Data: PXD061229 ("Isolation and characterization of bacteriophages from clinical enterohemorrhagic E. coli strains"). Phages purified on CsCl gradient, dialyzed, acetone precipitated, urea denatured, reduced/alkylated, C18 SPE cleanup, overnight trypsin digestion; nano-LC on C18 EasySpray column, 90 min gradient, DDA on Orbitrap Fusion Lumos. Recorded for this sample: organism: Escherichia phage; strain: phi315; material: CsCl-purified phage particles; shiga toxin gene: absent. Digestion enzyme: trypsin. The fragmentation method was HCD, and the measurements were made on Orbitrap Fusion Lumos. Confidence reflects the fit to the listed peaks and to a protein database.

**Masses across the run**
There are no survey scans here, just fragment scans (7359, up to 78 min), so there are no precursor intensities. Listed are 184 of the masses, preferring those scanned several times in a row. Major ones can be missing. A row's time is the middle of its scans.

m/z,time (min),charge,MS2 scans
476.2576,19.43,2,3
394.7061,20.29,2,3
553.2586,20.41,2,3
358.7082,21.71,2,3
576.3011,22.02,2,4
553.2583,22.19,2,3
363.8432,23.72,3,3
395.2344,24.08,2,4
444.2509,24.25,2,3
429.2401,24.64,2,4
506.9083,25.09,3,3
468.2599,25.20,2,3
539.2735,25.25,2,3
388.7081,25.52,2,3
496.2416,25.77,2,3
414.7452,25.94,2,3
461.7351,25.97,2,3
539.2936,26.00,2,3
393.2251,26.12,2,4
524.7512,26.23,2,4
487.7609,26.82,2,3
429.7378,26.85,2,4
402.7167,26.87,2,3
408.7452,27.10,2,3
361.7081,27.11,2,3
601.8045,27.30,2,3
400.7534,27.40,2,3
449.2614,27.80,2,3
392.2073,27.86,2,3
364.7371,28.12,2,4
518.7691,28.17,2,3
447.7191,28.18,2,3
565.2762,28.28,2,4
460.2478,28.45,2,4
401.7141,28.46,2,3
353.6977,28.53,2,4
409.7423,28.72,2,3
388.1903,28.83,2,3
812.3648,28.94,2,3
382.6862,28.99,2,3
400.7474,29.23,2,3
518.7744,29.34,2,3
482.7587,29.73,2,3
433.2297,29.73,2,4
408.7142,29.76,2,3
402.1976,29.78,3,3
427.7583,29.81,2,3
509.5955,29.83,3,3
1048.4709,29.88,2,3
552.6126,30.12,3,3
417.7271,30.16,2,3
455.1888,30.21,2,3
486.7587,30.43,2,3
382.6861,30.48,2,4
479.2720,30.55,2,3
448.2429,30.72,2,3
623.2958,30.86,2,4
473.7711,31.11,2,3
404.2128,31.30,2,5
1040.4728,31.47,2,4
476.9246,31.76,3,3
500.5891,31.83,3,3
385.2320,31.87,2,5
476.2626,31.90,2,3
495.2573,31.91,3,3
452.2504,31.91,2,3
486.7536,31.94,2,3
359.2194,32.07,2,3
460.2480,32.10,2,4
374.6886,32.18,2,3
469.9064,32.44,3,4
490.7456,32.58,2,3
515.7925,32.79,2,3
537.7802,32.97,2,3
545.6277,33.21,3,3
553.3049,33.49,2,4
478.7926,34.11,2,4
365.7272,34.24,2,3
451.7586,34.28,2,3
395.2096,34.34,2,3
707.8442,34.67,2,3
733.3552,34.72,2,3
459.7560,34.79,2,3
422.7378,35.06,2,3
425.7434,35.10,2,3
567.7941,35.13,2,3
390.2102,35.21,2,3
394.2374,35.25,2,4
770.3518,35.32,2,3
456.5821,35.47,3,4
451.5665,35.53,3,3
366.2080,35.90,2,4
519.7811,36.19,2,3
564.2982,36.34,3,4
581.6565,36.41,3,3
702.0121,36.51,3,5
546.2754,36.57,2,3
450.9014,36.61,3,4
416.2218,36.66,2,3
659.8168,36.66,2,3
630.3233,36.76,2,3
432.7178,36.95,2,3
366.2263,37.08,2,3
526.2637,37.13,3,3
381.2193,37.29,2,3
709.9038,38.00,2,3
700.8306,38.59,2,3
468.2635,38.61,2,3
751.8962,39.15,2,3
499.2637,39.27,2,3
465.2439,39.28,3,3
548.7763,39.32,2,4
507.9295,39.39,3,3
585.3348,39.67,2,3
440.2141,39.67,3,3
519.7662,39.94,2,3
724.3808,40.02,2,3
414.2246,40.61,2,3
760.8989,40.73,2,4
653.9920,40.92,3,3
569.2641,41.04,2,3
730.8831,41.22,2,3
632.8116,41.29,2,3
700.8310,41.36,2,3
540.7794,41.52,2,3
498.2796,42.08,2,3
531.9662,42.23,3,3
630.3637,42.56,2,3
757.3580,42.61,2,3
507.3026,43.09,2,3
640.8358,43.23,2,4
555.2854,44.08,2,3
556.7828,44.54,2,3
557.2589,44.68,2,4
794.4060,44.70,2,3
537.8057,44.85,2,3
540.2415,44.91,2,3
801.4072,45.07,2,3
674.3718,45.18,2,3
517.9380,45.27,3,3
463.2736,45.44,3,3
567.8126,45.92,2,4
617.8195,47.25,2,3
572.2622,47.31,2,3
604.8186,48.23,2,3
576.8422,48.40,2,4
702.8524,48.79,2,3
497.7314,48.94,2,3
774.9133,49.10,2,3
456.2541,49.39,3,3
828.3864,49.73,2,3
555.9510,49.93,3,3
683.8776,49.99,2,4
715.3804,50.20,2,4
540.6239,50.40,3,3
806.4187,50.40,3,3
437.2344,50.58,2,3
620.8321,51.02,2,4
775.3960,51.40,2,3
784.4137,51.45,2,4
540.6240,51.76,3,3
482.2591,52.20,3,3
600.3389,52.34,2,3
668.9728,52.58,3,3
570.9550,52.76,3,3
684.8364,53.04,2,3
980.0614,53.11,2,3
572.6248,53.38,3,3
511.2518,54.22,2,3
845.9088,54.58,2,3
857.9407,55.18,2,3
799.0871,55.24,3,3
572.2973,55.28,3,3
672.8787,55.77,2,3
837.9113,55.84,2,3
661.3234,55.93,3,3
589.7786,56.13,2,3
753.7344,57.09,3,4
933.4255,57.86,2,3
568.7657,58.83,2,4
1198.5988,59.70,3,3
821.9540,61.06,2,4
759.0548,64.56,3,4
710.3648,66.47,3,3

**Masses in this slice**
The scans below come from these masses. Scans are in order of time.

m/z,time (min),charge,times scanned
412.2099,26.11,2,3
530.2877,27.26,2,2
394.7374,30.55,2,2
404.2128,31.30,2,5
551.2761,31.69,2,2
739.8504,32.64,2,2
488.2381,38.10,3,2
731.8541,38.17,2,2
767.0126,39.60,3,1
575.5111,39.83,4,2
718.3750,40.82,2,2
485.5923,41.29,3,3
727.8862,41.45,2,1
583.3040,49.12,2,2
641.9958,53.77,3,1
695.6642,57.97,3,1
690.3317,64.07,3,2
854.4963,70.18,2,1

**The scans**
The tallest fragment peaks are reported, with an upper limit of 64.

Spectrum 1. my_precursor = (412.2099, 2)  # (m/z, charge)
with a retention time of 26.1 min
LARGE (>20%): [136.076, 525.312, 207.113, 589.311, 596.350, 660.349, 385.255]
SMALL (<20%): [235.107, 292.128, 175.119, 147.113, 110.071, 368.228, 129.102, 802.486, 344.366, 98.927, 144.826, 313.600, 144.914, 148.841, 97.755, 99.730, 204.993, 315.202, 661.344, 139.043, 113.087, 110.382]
Peaks accounted for:
* 175.12 = y1+ +R
* 385.26 = y3+ +PI
* 589.31 = y5+ +GM[Oxidation]
* 660.35 = y6+ +A
* 235.11 = b2+ +YA
* 292.13 = b3+ +G
* 368.23 = y3-NH3+
* 525.31 = y5-CH4SO+
* 596.35 = y6-CH4SO+
* 207.11 = a2+
* 136.08 = Y immonium
Possible sequences:
1) YAGM[Oxidation]PIR	very high

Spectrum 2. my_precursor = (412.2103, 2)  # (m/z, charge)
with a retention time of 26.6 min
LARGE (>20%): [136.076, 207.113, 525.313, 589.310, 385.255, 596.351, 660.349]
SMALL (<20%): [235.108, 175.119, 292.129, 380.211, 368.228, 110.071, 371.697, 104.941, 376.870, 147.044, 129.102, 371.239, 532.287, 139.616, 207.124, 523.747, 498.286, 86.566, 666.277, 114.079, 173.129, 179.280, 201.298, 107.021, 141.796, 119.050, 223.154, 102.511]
The same precursor as scan 1. The peaks in common include scan 1's b2+, b3+, y1+, y3+, y5+ and y6+.
Peaks accounted for:
* 175.12 = y1+ +R
* 385.26 = y3+ +PI
* 532.29 = y4+ +M[Oxidation]
* 589.31 = y5+ +G
* 660.35 = y6+ +A
* 235.11 = b2+ +YA
* 292.13 = b3+ +G
* 368.23 = y3-NH3+
* 525.31 = y5-CH4SO+
* 596.35 = y6-CH4SO+
* 207.11 = a2+
* 380.21 = p-CH4SO++
* 136.08 = Y immonium
Possible sequences:
1) YAGM[Oxidation]PIR	very high

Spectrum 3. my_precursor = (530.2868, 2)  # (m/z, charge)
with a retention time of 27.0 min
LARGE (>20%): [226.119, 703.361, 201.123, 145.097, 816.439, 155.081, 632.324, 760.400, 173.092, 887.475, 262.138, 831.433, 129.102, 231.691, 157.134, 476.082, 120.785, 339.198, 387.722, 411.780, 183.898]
Peaks accounted for:
* 262.14 = y2+ +DK
* 632.32 = y6+
* 703.36 = y7+ +A
* 816.44 = y8+ +L
* 887.48 = y9+ +A
* 173.09 = b2+ +AT
* 129.10 = y1-H2O+
* 155.08 = b2-H2O+
* 226.12 = b3-H2O+
* 339.20 = b4-H2O+
* 145.10 = a2+
Possible sequences:
1) ATALAAEAVDK	very high

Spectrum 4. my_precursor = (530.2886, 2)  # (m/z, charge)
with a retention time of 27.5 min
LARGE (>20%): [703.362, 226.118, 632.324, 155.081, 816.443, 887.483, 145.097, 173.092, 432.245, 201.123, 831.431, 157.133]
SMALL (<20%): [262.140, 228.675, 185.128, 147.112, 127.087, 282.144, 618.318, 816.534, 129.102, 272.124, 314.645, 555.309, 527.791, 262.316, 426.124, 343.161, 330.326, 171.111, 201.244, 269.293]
Same precursor as scan 3. The peaks in common include that scan's b2+, y2+, y6+, y7+, y8+ and y9+.
Peaks accounted for:
* 147.11 = y1+ +K
* 262.14 = y2+ +D
* 432.25 = y4+ +AV
* 632.32 = y6+ +AE
* 703.36 = y7+ +A
* 816.44 = y8+ +L
* 887.48 = y9+ +A
* 173.09 = b2+ +AT
* 129.10 = y1-H2O+
* 155.08 = b2-H2O+
* 226.12 = b3-H2O+
* 145.10 = a2+
* 157.13 = internal AL-CO
* 171.11 = internal AV
* 185.13 = internal AL
* 272.12 = internal AAE
* 343.16 = internal AAEA
Possible sequences:
1) ATALAAEAVDK	very high

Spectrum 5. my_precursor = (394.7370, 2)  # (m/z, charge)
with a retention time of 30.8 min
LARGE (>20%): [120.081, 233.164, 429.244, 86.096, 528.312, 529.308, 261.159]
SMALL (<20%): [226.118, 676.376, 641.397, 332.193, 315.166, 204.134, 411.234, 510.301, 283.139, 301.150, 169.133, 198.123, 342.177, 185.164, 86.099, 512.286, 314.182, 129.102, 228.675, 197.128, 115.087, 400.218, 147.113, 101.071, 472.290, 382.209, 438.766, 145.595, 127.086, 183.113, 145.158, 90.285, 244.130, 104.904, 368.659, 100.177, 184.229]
Peaks accounted for:
* 147.11 = y1+ +K
* 204.13 = y2+ +G
* 332.19 = y3+ +Q
* 429.24 = y4+ +P
* 528.31 = y5+ +V
* 641.40 = y6+ +L
* 261.16 = b2+ +FL
* 129.10 = y1-H2O+
* 314.18 = y3-H2O+
* 315.17 = y3-NH3+
* 411.23 = y4-H2O+
* 233.16 = a2+
* 169.13 = internal VP-CO
* 197.13 = internal VP
* 198.12 = internal PQ-CO
* 226.12 = internal PQ
* 283.14 = internal PQG
* 382.21 = internal VPQG
* 86.10 = L/I immonium
* 101.07 = Q immonium
* 120.08 = F immonium
Possible sequences:
1) FLVPQGK	very high

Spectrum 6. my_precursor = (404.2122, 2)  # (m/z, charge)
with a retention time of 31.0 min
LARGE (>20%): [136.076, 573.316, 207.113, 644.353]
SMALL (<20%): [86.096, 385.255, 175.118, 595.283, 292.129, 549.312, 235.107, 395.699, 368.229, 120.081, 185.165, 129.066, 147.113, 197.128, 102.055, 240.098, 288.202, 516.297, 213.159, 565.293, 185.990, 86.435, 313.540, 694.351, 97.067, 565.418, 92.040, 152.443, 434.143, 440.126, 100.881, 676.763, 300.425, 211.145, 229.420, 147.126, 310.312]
Relative to scan 1, the neutral mass is about 16.00 Da lighter. Shared peaks include that scan's b2+, b3+, y1+ and y3+. Moved by the same mass: scan 1's y5+ to 573.32, y6+ to 644.35.
Peaks accounted for:
* 175.12 = y1+ +R
* 288.20 = y2+ +I
* 385.26 = y3+ +P
* 516.30 = y4+ +M
* 573.32 = y5+ +G
* 644.35 = y6+ +A
* 235.11 = b2+ +YA
* 292.13 = b3+ +G
* 368.23 = y3-NH3+
* 207.11 = a2+
* 395.70 = p-NH3++
* 129.07 = internal AG
* 211.15 = internal PI
* 86.10 = L/I immonium
* 136.08 = Y immonium
Possible sequences:
1) YAGMPIR	very high

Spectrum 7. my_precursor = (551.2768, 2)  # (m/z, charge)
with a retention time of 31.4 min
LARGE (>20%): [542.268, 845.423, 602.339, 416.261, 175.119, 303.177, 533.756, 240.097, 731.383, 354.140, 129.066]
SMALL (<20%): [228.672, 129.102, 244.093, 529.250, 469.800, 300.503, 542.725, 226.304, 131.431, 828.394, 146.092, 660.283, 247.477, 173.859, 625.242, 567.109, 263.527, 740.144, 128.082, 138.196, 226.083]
Peaks accounted for:
* 175.12 = y1+ +R
* 303.18 = y2+ +Q
* 416.26 = y3+ +L
* 602.34 = y4+ +W
* 731.38 = y5+ +E
* 845.42 = y6+ +N
* 828.39 = y6-NH3+
* 240.10 = b2-NH3+
* 354.14 = b3-NH3+
* 542.27 = p-H2O++
* 226.08 = internal NE-H2O
* 244.09 = internal NE
Possible sequences:
1) QQNEWLQR	very high

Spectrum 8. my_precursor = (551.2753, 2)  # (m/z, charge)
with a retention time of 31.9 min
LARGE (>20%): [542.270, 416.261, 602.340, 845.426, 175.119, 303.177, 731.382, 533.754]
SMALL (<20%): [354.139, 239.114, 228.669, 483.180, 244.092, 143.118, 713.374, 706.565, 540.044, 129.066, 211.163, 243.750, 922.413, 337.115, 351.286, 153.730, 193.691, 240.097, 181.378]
The same precursor as scan 7. Recurring here: scan 7's y1+, y2+, y3+, y4+, y5+ and y6+.
Peaks accounted for:
* 175.12 = y1+ +R
* 303.18 = y2+ +Q
* 416.26 = y3+ +L
* 602.34 = y4+ +W
* 731.38 = y5+ +E
* 845.43 = y6+ +N
* 713.37 = y5-H2O+
* 239.11 = b2-H2O+
* 240.10 = b2-NH3+
* 354.14 = b3-NH3+
* 483.18 = b4-NH3+
* 542.27 = p-H2O++
* 244.09 = internal NE
Possible sequences:
1) QQNEWLQR	very high

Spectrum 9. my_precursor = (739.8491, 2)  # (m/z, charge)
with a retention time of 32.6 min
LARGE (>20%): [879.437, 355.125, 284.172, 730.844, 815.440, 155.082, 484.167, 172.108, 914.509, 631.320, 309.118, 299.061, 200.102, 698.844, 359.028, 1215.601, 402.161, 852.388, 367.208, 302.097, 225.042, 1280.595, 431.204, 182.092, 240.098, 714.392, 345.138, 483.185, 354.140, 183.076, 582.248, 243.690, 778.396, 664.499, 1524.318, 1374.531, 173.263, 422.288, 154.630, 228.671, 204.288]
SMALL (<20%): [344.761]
Peaks accounted for:
* 284.17 = y2+ +HK
* 431.20 = y3+ +M[Oxidation]
* 631.32 = y5+ +SI
* 778.40 = y6+ +F
* 879.44 = y7+ +T
* 200.10 = b2+ +QA
* 367.21 = y3-CH4SO+
* 714.39 = y6-CH4SO+
* 815.44 = y7-CH4SO+
* 914.51 = y8-CH4SO+
* 1215.60 = y11-CH4SO+
* 182.09 = b2-H2O+
* 183.08 = b2-NH3+
* 240.10 = b3-NH3+
* 354.14 = b4-H2O+
* 355.13 = b4-NH3+
* 483.19 = b5-H2O+
* 484.17 = b5-NH3+
* 582.25 = b6-H2O+
* 172.11 = a2+
* 730.84 = p-H2O++
* 302.10 = internal GDE
Possible sequences:
1) QAGDEVTFSIM[Oxidation]HK	very high

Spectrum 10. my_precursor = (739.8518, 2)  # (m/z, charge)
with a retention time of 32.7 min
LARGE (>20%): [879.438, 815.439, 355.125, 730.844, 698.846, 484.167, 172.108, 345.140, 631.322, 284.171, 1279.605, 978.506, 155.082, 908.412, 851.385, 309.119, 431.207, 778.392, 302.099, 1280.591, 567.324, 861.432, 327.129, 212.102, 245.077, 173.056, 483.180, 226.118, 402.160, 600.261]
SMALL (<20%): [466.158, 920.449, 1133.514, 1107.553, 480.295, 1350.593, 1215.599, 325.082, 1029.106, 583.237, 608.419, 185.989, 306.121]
Same precursor as scan 9 and at about the same time. Shared peaks include scan 9's y2+, y3+, y5+, y6+ and y7+.
Peaks accounted for:
* 284.17 = y2+ +HK
* 431.21 = y3+ +M[Oxidation]
* 631.32 = y5+ +SI
* 778.39 = y6+ +F
* 879.44 = y7+ +T
* 978.51 = y8+ +V
* 1107.55 = y9+ +E
* 1279.61 = y11+ +GD
* 600.26 = b6+
* 480.30 = y4-CH4SO+
* 567.32 = y5-CH4SO+
* 815.44 = y7-CH4SO+
* 861.43 = y7-H2O+
* 1215.60 = y11-CH4SO+
* 355.13 = b4-NH3+
* 483.18 = b5-H2O+
* 484.17 = b5-NH3+
* 583.24 = b6-NH3+
* 172.11 = a2+
* 730.84 = p-H2O++
* 173.06 = internal GD
* 245.08 = internal DE
* 302.10 = internal GDE
Possible sequences:
1) QAGDEVTFSIM[Oxidation]HK	very high

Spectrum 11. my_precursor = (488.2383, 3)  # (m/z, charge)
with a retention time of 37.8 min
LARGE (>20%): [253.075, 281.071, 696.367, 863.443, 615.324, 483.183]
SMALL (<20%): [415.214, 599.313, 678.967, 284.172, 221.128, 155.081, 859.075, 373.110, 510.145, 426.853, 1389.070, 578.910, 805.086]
Relative to scan 9, the neutral mass is about 15.99 Da lighter. The peaks in common include scan 9's y2+. Moved by the same mass: scan 9's y3+ to 415.21, y5+ to 615.32, y7+ to 863.44.
Peaks accounted for:
* 284.17 = y2+ +HK
* 415.21 = y3+ +M
* 615.32 = y5+ +SI
* 863.44 = y7+ +TF
* 483.18 = b5-H2O+
Possible sequences:
1) QAGDEVTFSIMHK	high

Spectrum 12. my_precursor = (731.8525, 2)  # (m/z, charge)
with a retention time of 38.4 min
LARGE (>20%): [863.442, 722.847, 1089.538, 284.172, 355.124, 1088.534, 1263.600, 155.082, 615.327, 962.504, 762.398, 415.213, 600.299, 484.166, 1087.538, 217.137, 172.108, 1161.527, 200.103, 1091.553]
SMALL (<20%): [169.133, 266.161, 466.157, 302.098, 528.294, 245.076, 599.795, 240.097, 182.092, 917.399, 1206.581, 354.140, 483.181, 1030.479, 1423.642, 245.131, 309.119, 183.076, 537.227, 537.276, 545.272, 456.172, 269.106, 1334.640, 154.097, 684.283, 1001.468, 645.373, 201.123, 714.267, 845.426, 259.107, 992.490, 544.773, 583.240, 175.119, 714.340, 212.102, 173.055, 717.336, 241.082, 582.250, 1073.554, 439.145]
The same neutral mass as scan 11, in a different charge state. The peaks in common include scan 11's y2+, y3+, y5+ and y7+.
Peaks accounted for:
* 284.17 = y2+ +HK
* 415.21 = y3+ +M
* 528.29 = y4+ +I
* 615.33 = y5+ +S
* 762.40 = y6+ +F
* 863.44 = y7+ +T
* 962.50 = y8+ +V
* 1091.55 = y9+ +E
* 1206.58 = y10+ +D
* 1263.60 = y11+ +G
* 1334.64 = y12+ +A
* 200.10 = b2+ +QA
* 266.16 = y2-H2O+
* 845.43 = y7-H2O+
* 537.28 = y9-H2O++
* 182.09 = b2-H2O+
* 183.08 = b2-NH3+
* 240.10 = b3-NH3+
* 354.14 = b4-H2O+
* 355.12 = b4-NH3+
* 483.18 = b5-H2O+
* 484.17 = b5-NH3+
* 582.25 = b6-H2O+
* 583.24 = b6-NH3+
* 684.28 = b7-NH3+
* 917.40 = b9-H2O+
* 1030.48 = b10-H2O+
* 1161.53 = b11-H2O+
* 172.11 = a2+
* 722.85 = p-H2O++
* 173.06 = internal GD
* 201.12 = internal VT
* 217.14 = internal IM-CO
* 245.08 = internal DE
* 245.13 = internal IM
* 269.11 = internal MH
* 302.10 = internal GDE
Possible sequences:
1) QAGDEVTFSIMHK	very high

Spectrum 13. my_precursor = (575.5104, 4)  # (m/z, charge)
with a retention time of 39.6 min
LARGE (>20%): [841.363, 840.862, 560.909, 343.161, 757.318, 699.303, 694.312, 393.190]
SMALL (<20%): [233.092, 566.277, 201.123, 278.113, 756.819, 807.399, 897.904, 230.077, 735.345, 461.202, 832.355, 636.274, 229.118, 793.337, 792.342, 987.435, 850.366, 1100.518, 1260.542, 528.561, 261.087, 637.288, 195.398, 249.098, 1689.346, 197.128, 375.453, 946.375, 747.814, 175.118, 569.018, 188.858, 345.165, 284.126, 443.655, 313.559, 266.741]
Peaks accounted for:
* 175.12 = y1+ +R
* 393.19 = y3+ +MS
* 636.27 = y5+ +QD
* 735.35 = y6+ +V
* 850.37 = y7+ +D
* 987.44 = y8+ +H
* 1100.52 = y9+ +L
* 1260.54 = y10+ +C[Carbamidomethyl]
* 699.30 = y11++ +H
* 756.82 = y12++ +D
* 792.34 = y13++ +A
* 528.56 = y13+++
* 840.86 = y14++ +P
* 560.91 = y14+++
* 278.11 = b2+ +YN
* 832.36 = y7-H2O+
* 747.81 = y12-H2O++
* 261.09 = b2-NH3+
* 201.12 = internal DI-CO
* 229.12 = internal DI
* 230.08 = internal ND
* 284.13 = internal PAD
* 343.16 = internal NDI
* 757.32 = y12++ 13C
* 841.36 = y14++ 13C
Possible sequences:
1) YNDIIPADHC[Carbamidomethyl]LHDVQDMSR	very high

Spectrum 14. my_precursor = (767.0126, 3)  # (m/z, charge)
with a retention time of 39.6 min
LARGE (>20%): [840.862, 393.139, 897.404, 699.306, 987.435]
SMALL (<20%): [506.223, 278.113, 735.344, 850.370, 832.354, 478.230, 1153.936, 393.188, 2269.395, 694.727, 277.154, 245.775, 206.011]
The same neutral mass as scan 13, in a different charge state and at about the same time. Recurring here: that scan's b2+, y3+, y6+, y7+, y8+, y11++ and y14++.
Peaks accounted for:
* 393.19 = y3+ +MSR
* 735.34 = y6+ +VQD
* 850.37 = y7+ +D
* 987.44 = y8+ +H
* 699.31 = y11++ +HC[Carbamidomethyl]L
* 840.86 = y14++ +PAD
* 897.40 = y15++ +I
* 278.11 = b2+ +YN
* 393.14 = b3+ +D
* 506.22 = b4+ +I
* 832.35 = y7-H2O+
* 478.23 = a4+
Possible sequences:
1) YNDIIPADHC[Carbamidomethyl]LHDVQDMSR	very high

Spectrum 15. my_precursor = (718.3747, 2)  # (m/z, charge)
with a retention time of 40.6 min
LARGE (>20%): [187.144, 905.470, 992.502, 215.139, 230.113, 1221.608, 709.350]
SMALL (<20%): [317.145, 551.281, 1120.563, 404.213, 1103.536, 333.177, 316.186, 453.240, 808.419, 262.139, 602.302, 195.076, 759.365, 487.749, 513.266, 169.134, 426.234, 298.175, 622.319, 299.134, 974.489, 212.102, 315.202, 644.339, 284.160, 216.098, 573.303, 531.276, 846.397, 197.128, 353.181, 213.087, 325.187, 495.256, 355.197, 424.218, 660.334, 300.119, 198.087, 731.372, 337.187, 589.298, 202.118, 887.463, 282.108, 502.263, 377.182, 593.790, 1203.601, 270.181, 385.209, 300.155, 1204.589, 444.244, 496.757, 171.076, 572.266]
Peaks accounted for:
* 262.14 = y2+ +DK
* 333.18 = y3+ +A
* 404.21 = y4+ +A
* 551.28 = y5+ +F
* 622.32 = y6+ +A
* 709.35 = y7+ +S
* 808.42 = y8+ +V
* 905.47 = y9+ +P
* 453.24 = y9++
* 992.50 = y10+ +S
* 496.76 = y10++
* 1120.56 = y11+ +Q
* 1221.61 = y12+ +T
* 215.14 = b2+ +TL
* 316.19 = b3+ +T
* 444.24 = b4+ +Q
* 531.28 = b5+ +S
* 887.46 = y9-H2O+
* 974.49 = y10-H2O+
* 487.75 = y10-H2O++
* 1103.54 = y11-NH3+
* 1203.60 = y12-H2O+
* 1204.59 = y12-NH3+
* 602.30 = y12-H2O++
* 197.13 = b2-H2O+
* 298.18 = b3-H2O+
* 426.23 = b4-H2O+
* 513.27 = b5-H2O+
* 187.14 = a2+
* 198.09 = internal QS-H2O
* 202.12 = internal TQ-CO
* 212.10 = internal TQ-H2O
* 216.10 = internal QS
* 230.11 = internal TQ
* 284.16 = internal SPV
* 299.13 = internal TQS-H2O
* 317.15 = internal TQS
* 355.20 = internal PVSA
* 377.18 = internal SAFA
* 502.26 = internal PVSAF
* 573.30 = internal PVSAFA
Possible sequences:
1) TLTQSPVSAFAADK	very high

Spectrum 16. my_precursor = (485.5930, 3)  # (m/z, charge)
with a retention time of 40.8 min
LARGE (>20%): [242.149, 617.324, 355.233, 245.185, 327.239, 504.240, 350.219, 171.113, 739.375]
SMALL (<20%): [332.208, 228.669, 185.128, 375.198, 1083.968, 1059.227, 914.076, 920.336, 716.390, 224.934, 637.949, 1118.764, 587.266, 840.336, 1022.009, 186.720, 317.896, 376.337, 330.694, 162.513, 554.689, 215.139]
Peaks accounted for:
* 375.20 = y3+ +AER
* 504.24 = y4+ +E
* 617.32 = y5+ +L
* 716.39 = y6+ +V
* 350.22 = b3+ +HVI
* 739.38 = b6+ +PYE
* 332.21 = b3-H2O+
Possible sequences:
1) HVIPYEVLEAER	high

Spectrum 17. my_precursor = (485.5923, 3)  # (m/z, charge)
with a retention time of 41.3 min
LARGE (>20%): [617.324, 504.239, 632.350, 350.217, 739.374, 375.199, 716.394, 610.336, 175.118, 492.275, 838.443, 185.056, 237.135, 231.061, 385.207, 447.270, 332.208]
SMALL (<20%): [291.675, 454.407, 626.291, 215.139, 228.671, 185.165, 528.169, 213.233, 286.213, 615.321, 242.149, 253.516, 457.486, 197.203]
Same precursor as scan 16. Shared peaks include that scan's b3+, b6+, y3+, y4+, y5+ and y6+.
Peaks accounted for:
* 175.12 = y1+ +R
* 375.20 = y3+ +AE
* 504.24 = y4+ +E
* 617.32 = y5+ +L
* 716.39 = y6+ +V
* 237.14 = b2+ +HV
* 350.22 = b3+ +I
* 447.27 = b4+ +P
* 610.34 = b5+ +Y
* 739.37 = b6+ +E
* 838.44 = b7+ +V
* 332.21 = b3-H2O+
Possible sequences:
1) HVIPYEVLEAER	very high

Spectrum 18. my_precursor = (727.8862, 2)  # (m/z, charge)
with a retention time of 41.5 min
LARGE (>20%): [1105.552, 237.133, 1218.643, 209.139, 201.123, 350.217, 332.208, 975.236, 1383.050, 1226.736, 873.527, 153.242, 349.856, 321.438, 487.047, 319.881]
Peaks accounted for:
* 1105.55 = y9+
* 1218.64 = y10+ +I
* 237.13 = b2+ +HV
* 350.22 = b3+ +I
* 332.21 = b3-H2O+
* 209.14 = a2+
Possible sequences:
1) HVIPYEVLEAER	low

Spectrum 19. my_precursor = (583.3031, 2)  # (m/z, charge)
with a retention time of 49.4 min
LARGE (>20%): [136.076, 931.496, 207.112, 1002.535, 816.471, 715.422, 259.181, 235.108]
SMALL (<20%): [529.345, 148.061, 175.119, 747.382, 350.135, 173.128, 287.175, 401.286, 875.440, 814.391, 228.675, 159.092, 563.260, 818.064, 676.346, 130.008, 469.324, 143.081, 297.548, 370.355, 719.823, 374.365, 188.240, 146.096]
Peaks accounted for:
* 175.12 = y1+ +R
* 401.29 = y3+ +LL
* 529.35 = y4+ +Q
* 715.42 = y5+ +W
* 816.47 = y6+ +T
* 931.50 = y7+ +D
* 1002.54 = y8+ +A
* 235.11 = b2+ +YA
* 350.14 = b3+ +D
* 207.11 = a2+
* 136.08 = Y immonium
* 159.09 = W immonium
Possible sequences:
1) YADTWQLLR	very high

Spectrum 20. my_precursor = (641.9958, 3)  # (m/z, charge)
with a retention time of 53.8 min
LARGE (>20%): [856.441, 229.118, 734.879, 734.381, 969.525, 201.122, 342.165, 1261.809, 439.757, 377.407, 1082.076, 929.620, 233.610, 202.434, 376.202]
Peaks accounted for:
* 856.44 = y8+
* 969.53 = y9+ +L
* 734.38 = y14++
* 229.12 = b2+ +VE
* 201.12 = a2+
* 734.88 = y14++ 13C
Possible sequences:
1) VEIDPMGNVLGYIGHGPR	low

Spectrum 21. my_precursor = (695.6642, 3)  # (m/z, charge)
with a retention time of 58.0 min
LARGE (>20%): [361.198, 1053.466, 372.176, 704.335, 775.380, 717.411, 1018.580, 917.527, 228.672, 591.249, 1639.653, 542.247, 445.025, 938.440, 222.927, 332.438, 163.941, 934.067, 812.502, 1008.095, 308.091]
Peaks accounted for:
* 361.20 = y2+ +WR
* 591.25 = y4+ +DD
* 704.34 = y5+ +I
* 775.38 = y6+ +A
* 938.44 = y7+ +Y
* 1053.47 = y8+ +D
Possible sequences:
1) ATFPGM[Oxidation]AQVIDYAIDDWR	high
2) ATFP[Oxidation]GMAQVIDYAIDDWR	very low
The fragments leave the site open.

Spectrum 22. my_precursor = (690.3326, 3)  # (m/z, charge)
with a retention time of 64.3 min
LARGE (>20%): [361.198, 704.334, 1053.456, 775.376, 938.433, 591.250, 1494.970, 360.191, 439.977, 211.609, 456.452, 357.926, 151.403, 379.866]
Against scan 21, this peptide measures about 15.99 Da lighter. Shared peaks include that scan's y2+, y4+, y5+, y6+, y7+ and y8+.
Peaks accounted for:
* 361.20 = y2+ +WR
* 591.25 = y4+ +DD
* 704.33 = y5+ +I
* 775.38 = y6+ +A
* 938.43 = y7+ +Y
* 1053.46 = y8+ +D
Possible sequences:
1) ATFPGMAQVIDYAIDDWR	high

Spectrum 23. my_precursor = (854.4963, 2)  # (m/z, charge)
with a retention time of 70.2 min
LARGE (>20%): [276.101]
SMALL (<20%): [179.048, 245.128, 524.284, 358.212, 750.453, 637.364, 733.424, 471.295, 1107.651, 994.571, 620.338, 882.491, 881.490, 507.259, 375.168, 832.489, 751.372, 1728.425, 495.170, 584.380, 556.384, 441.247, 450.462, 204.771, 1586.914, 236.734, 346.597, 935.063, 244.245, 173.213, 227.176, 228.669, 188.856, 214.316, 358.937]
Peaks accounted for:
* 179.05 = y1+ +C[Carbamidomethyl]
* 276.10 = y2+ +P
* 375.17 = y3+ +V
* 227.18 = b2+ +LL
* 471.30 = b4+ +PF
* 584.38 = b5+ +I
* 994.57 = b10+
* 1107.65 = b11+ +I
* 556.38 = a5+
* 245.13 = internal PF
* 358.21 = internal LPF
* 524.28 = internal PANAGI
Possible sequences:
1) LLPFIPANAGILLVPC[Carbamidomethyl]	very high

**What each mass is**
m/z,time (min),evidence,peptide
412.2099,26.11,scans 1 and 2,YAGM[Oxidation]PIR
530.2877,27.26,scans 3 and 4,ATALAAEAVDK
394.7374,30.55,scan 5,FLVPQGK
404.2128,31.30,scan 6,YAGMPIR
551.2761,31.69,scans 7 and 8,QQNEWLQR
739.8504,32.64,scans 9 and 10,QAGDEVTFSIM[Oxidation]HK
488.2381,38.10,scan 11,QAGDEVTFSIMHK
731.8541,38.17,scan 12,QAGDEVTFSIMHK
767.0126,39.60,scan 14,YNDIIPADHC[Carbamidomethyl]LHDVQDMSR
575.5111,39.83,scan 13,YNDIIPADHC[Carbamidomethyl]LHDVQDMSR
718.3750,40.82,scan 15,TLTQSPVSAFAADK
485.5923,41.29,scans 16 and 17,HVIPYEVLEAER
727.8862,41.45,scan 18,HVIPYEVLEAER (uncertain)
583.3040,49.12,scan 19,YADTWQLLR
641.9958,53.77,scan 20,VEIDPMGNVLGYIGHGPR (uncertain)
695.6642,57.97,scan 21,ATFPGM[Oxidation]AQVIDYAIDDWR (site uncertain)
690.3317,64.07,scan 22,ATFPGMAQVIDYAIDDWR
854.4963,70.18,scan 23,LLPFIPANAGILLVPC[Carbamidomethyl]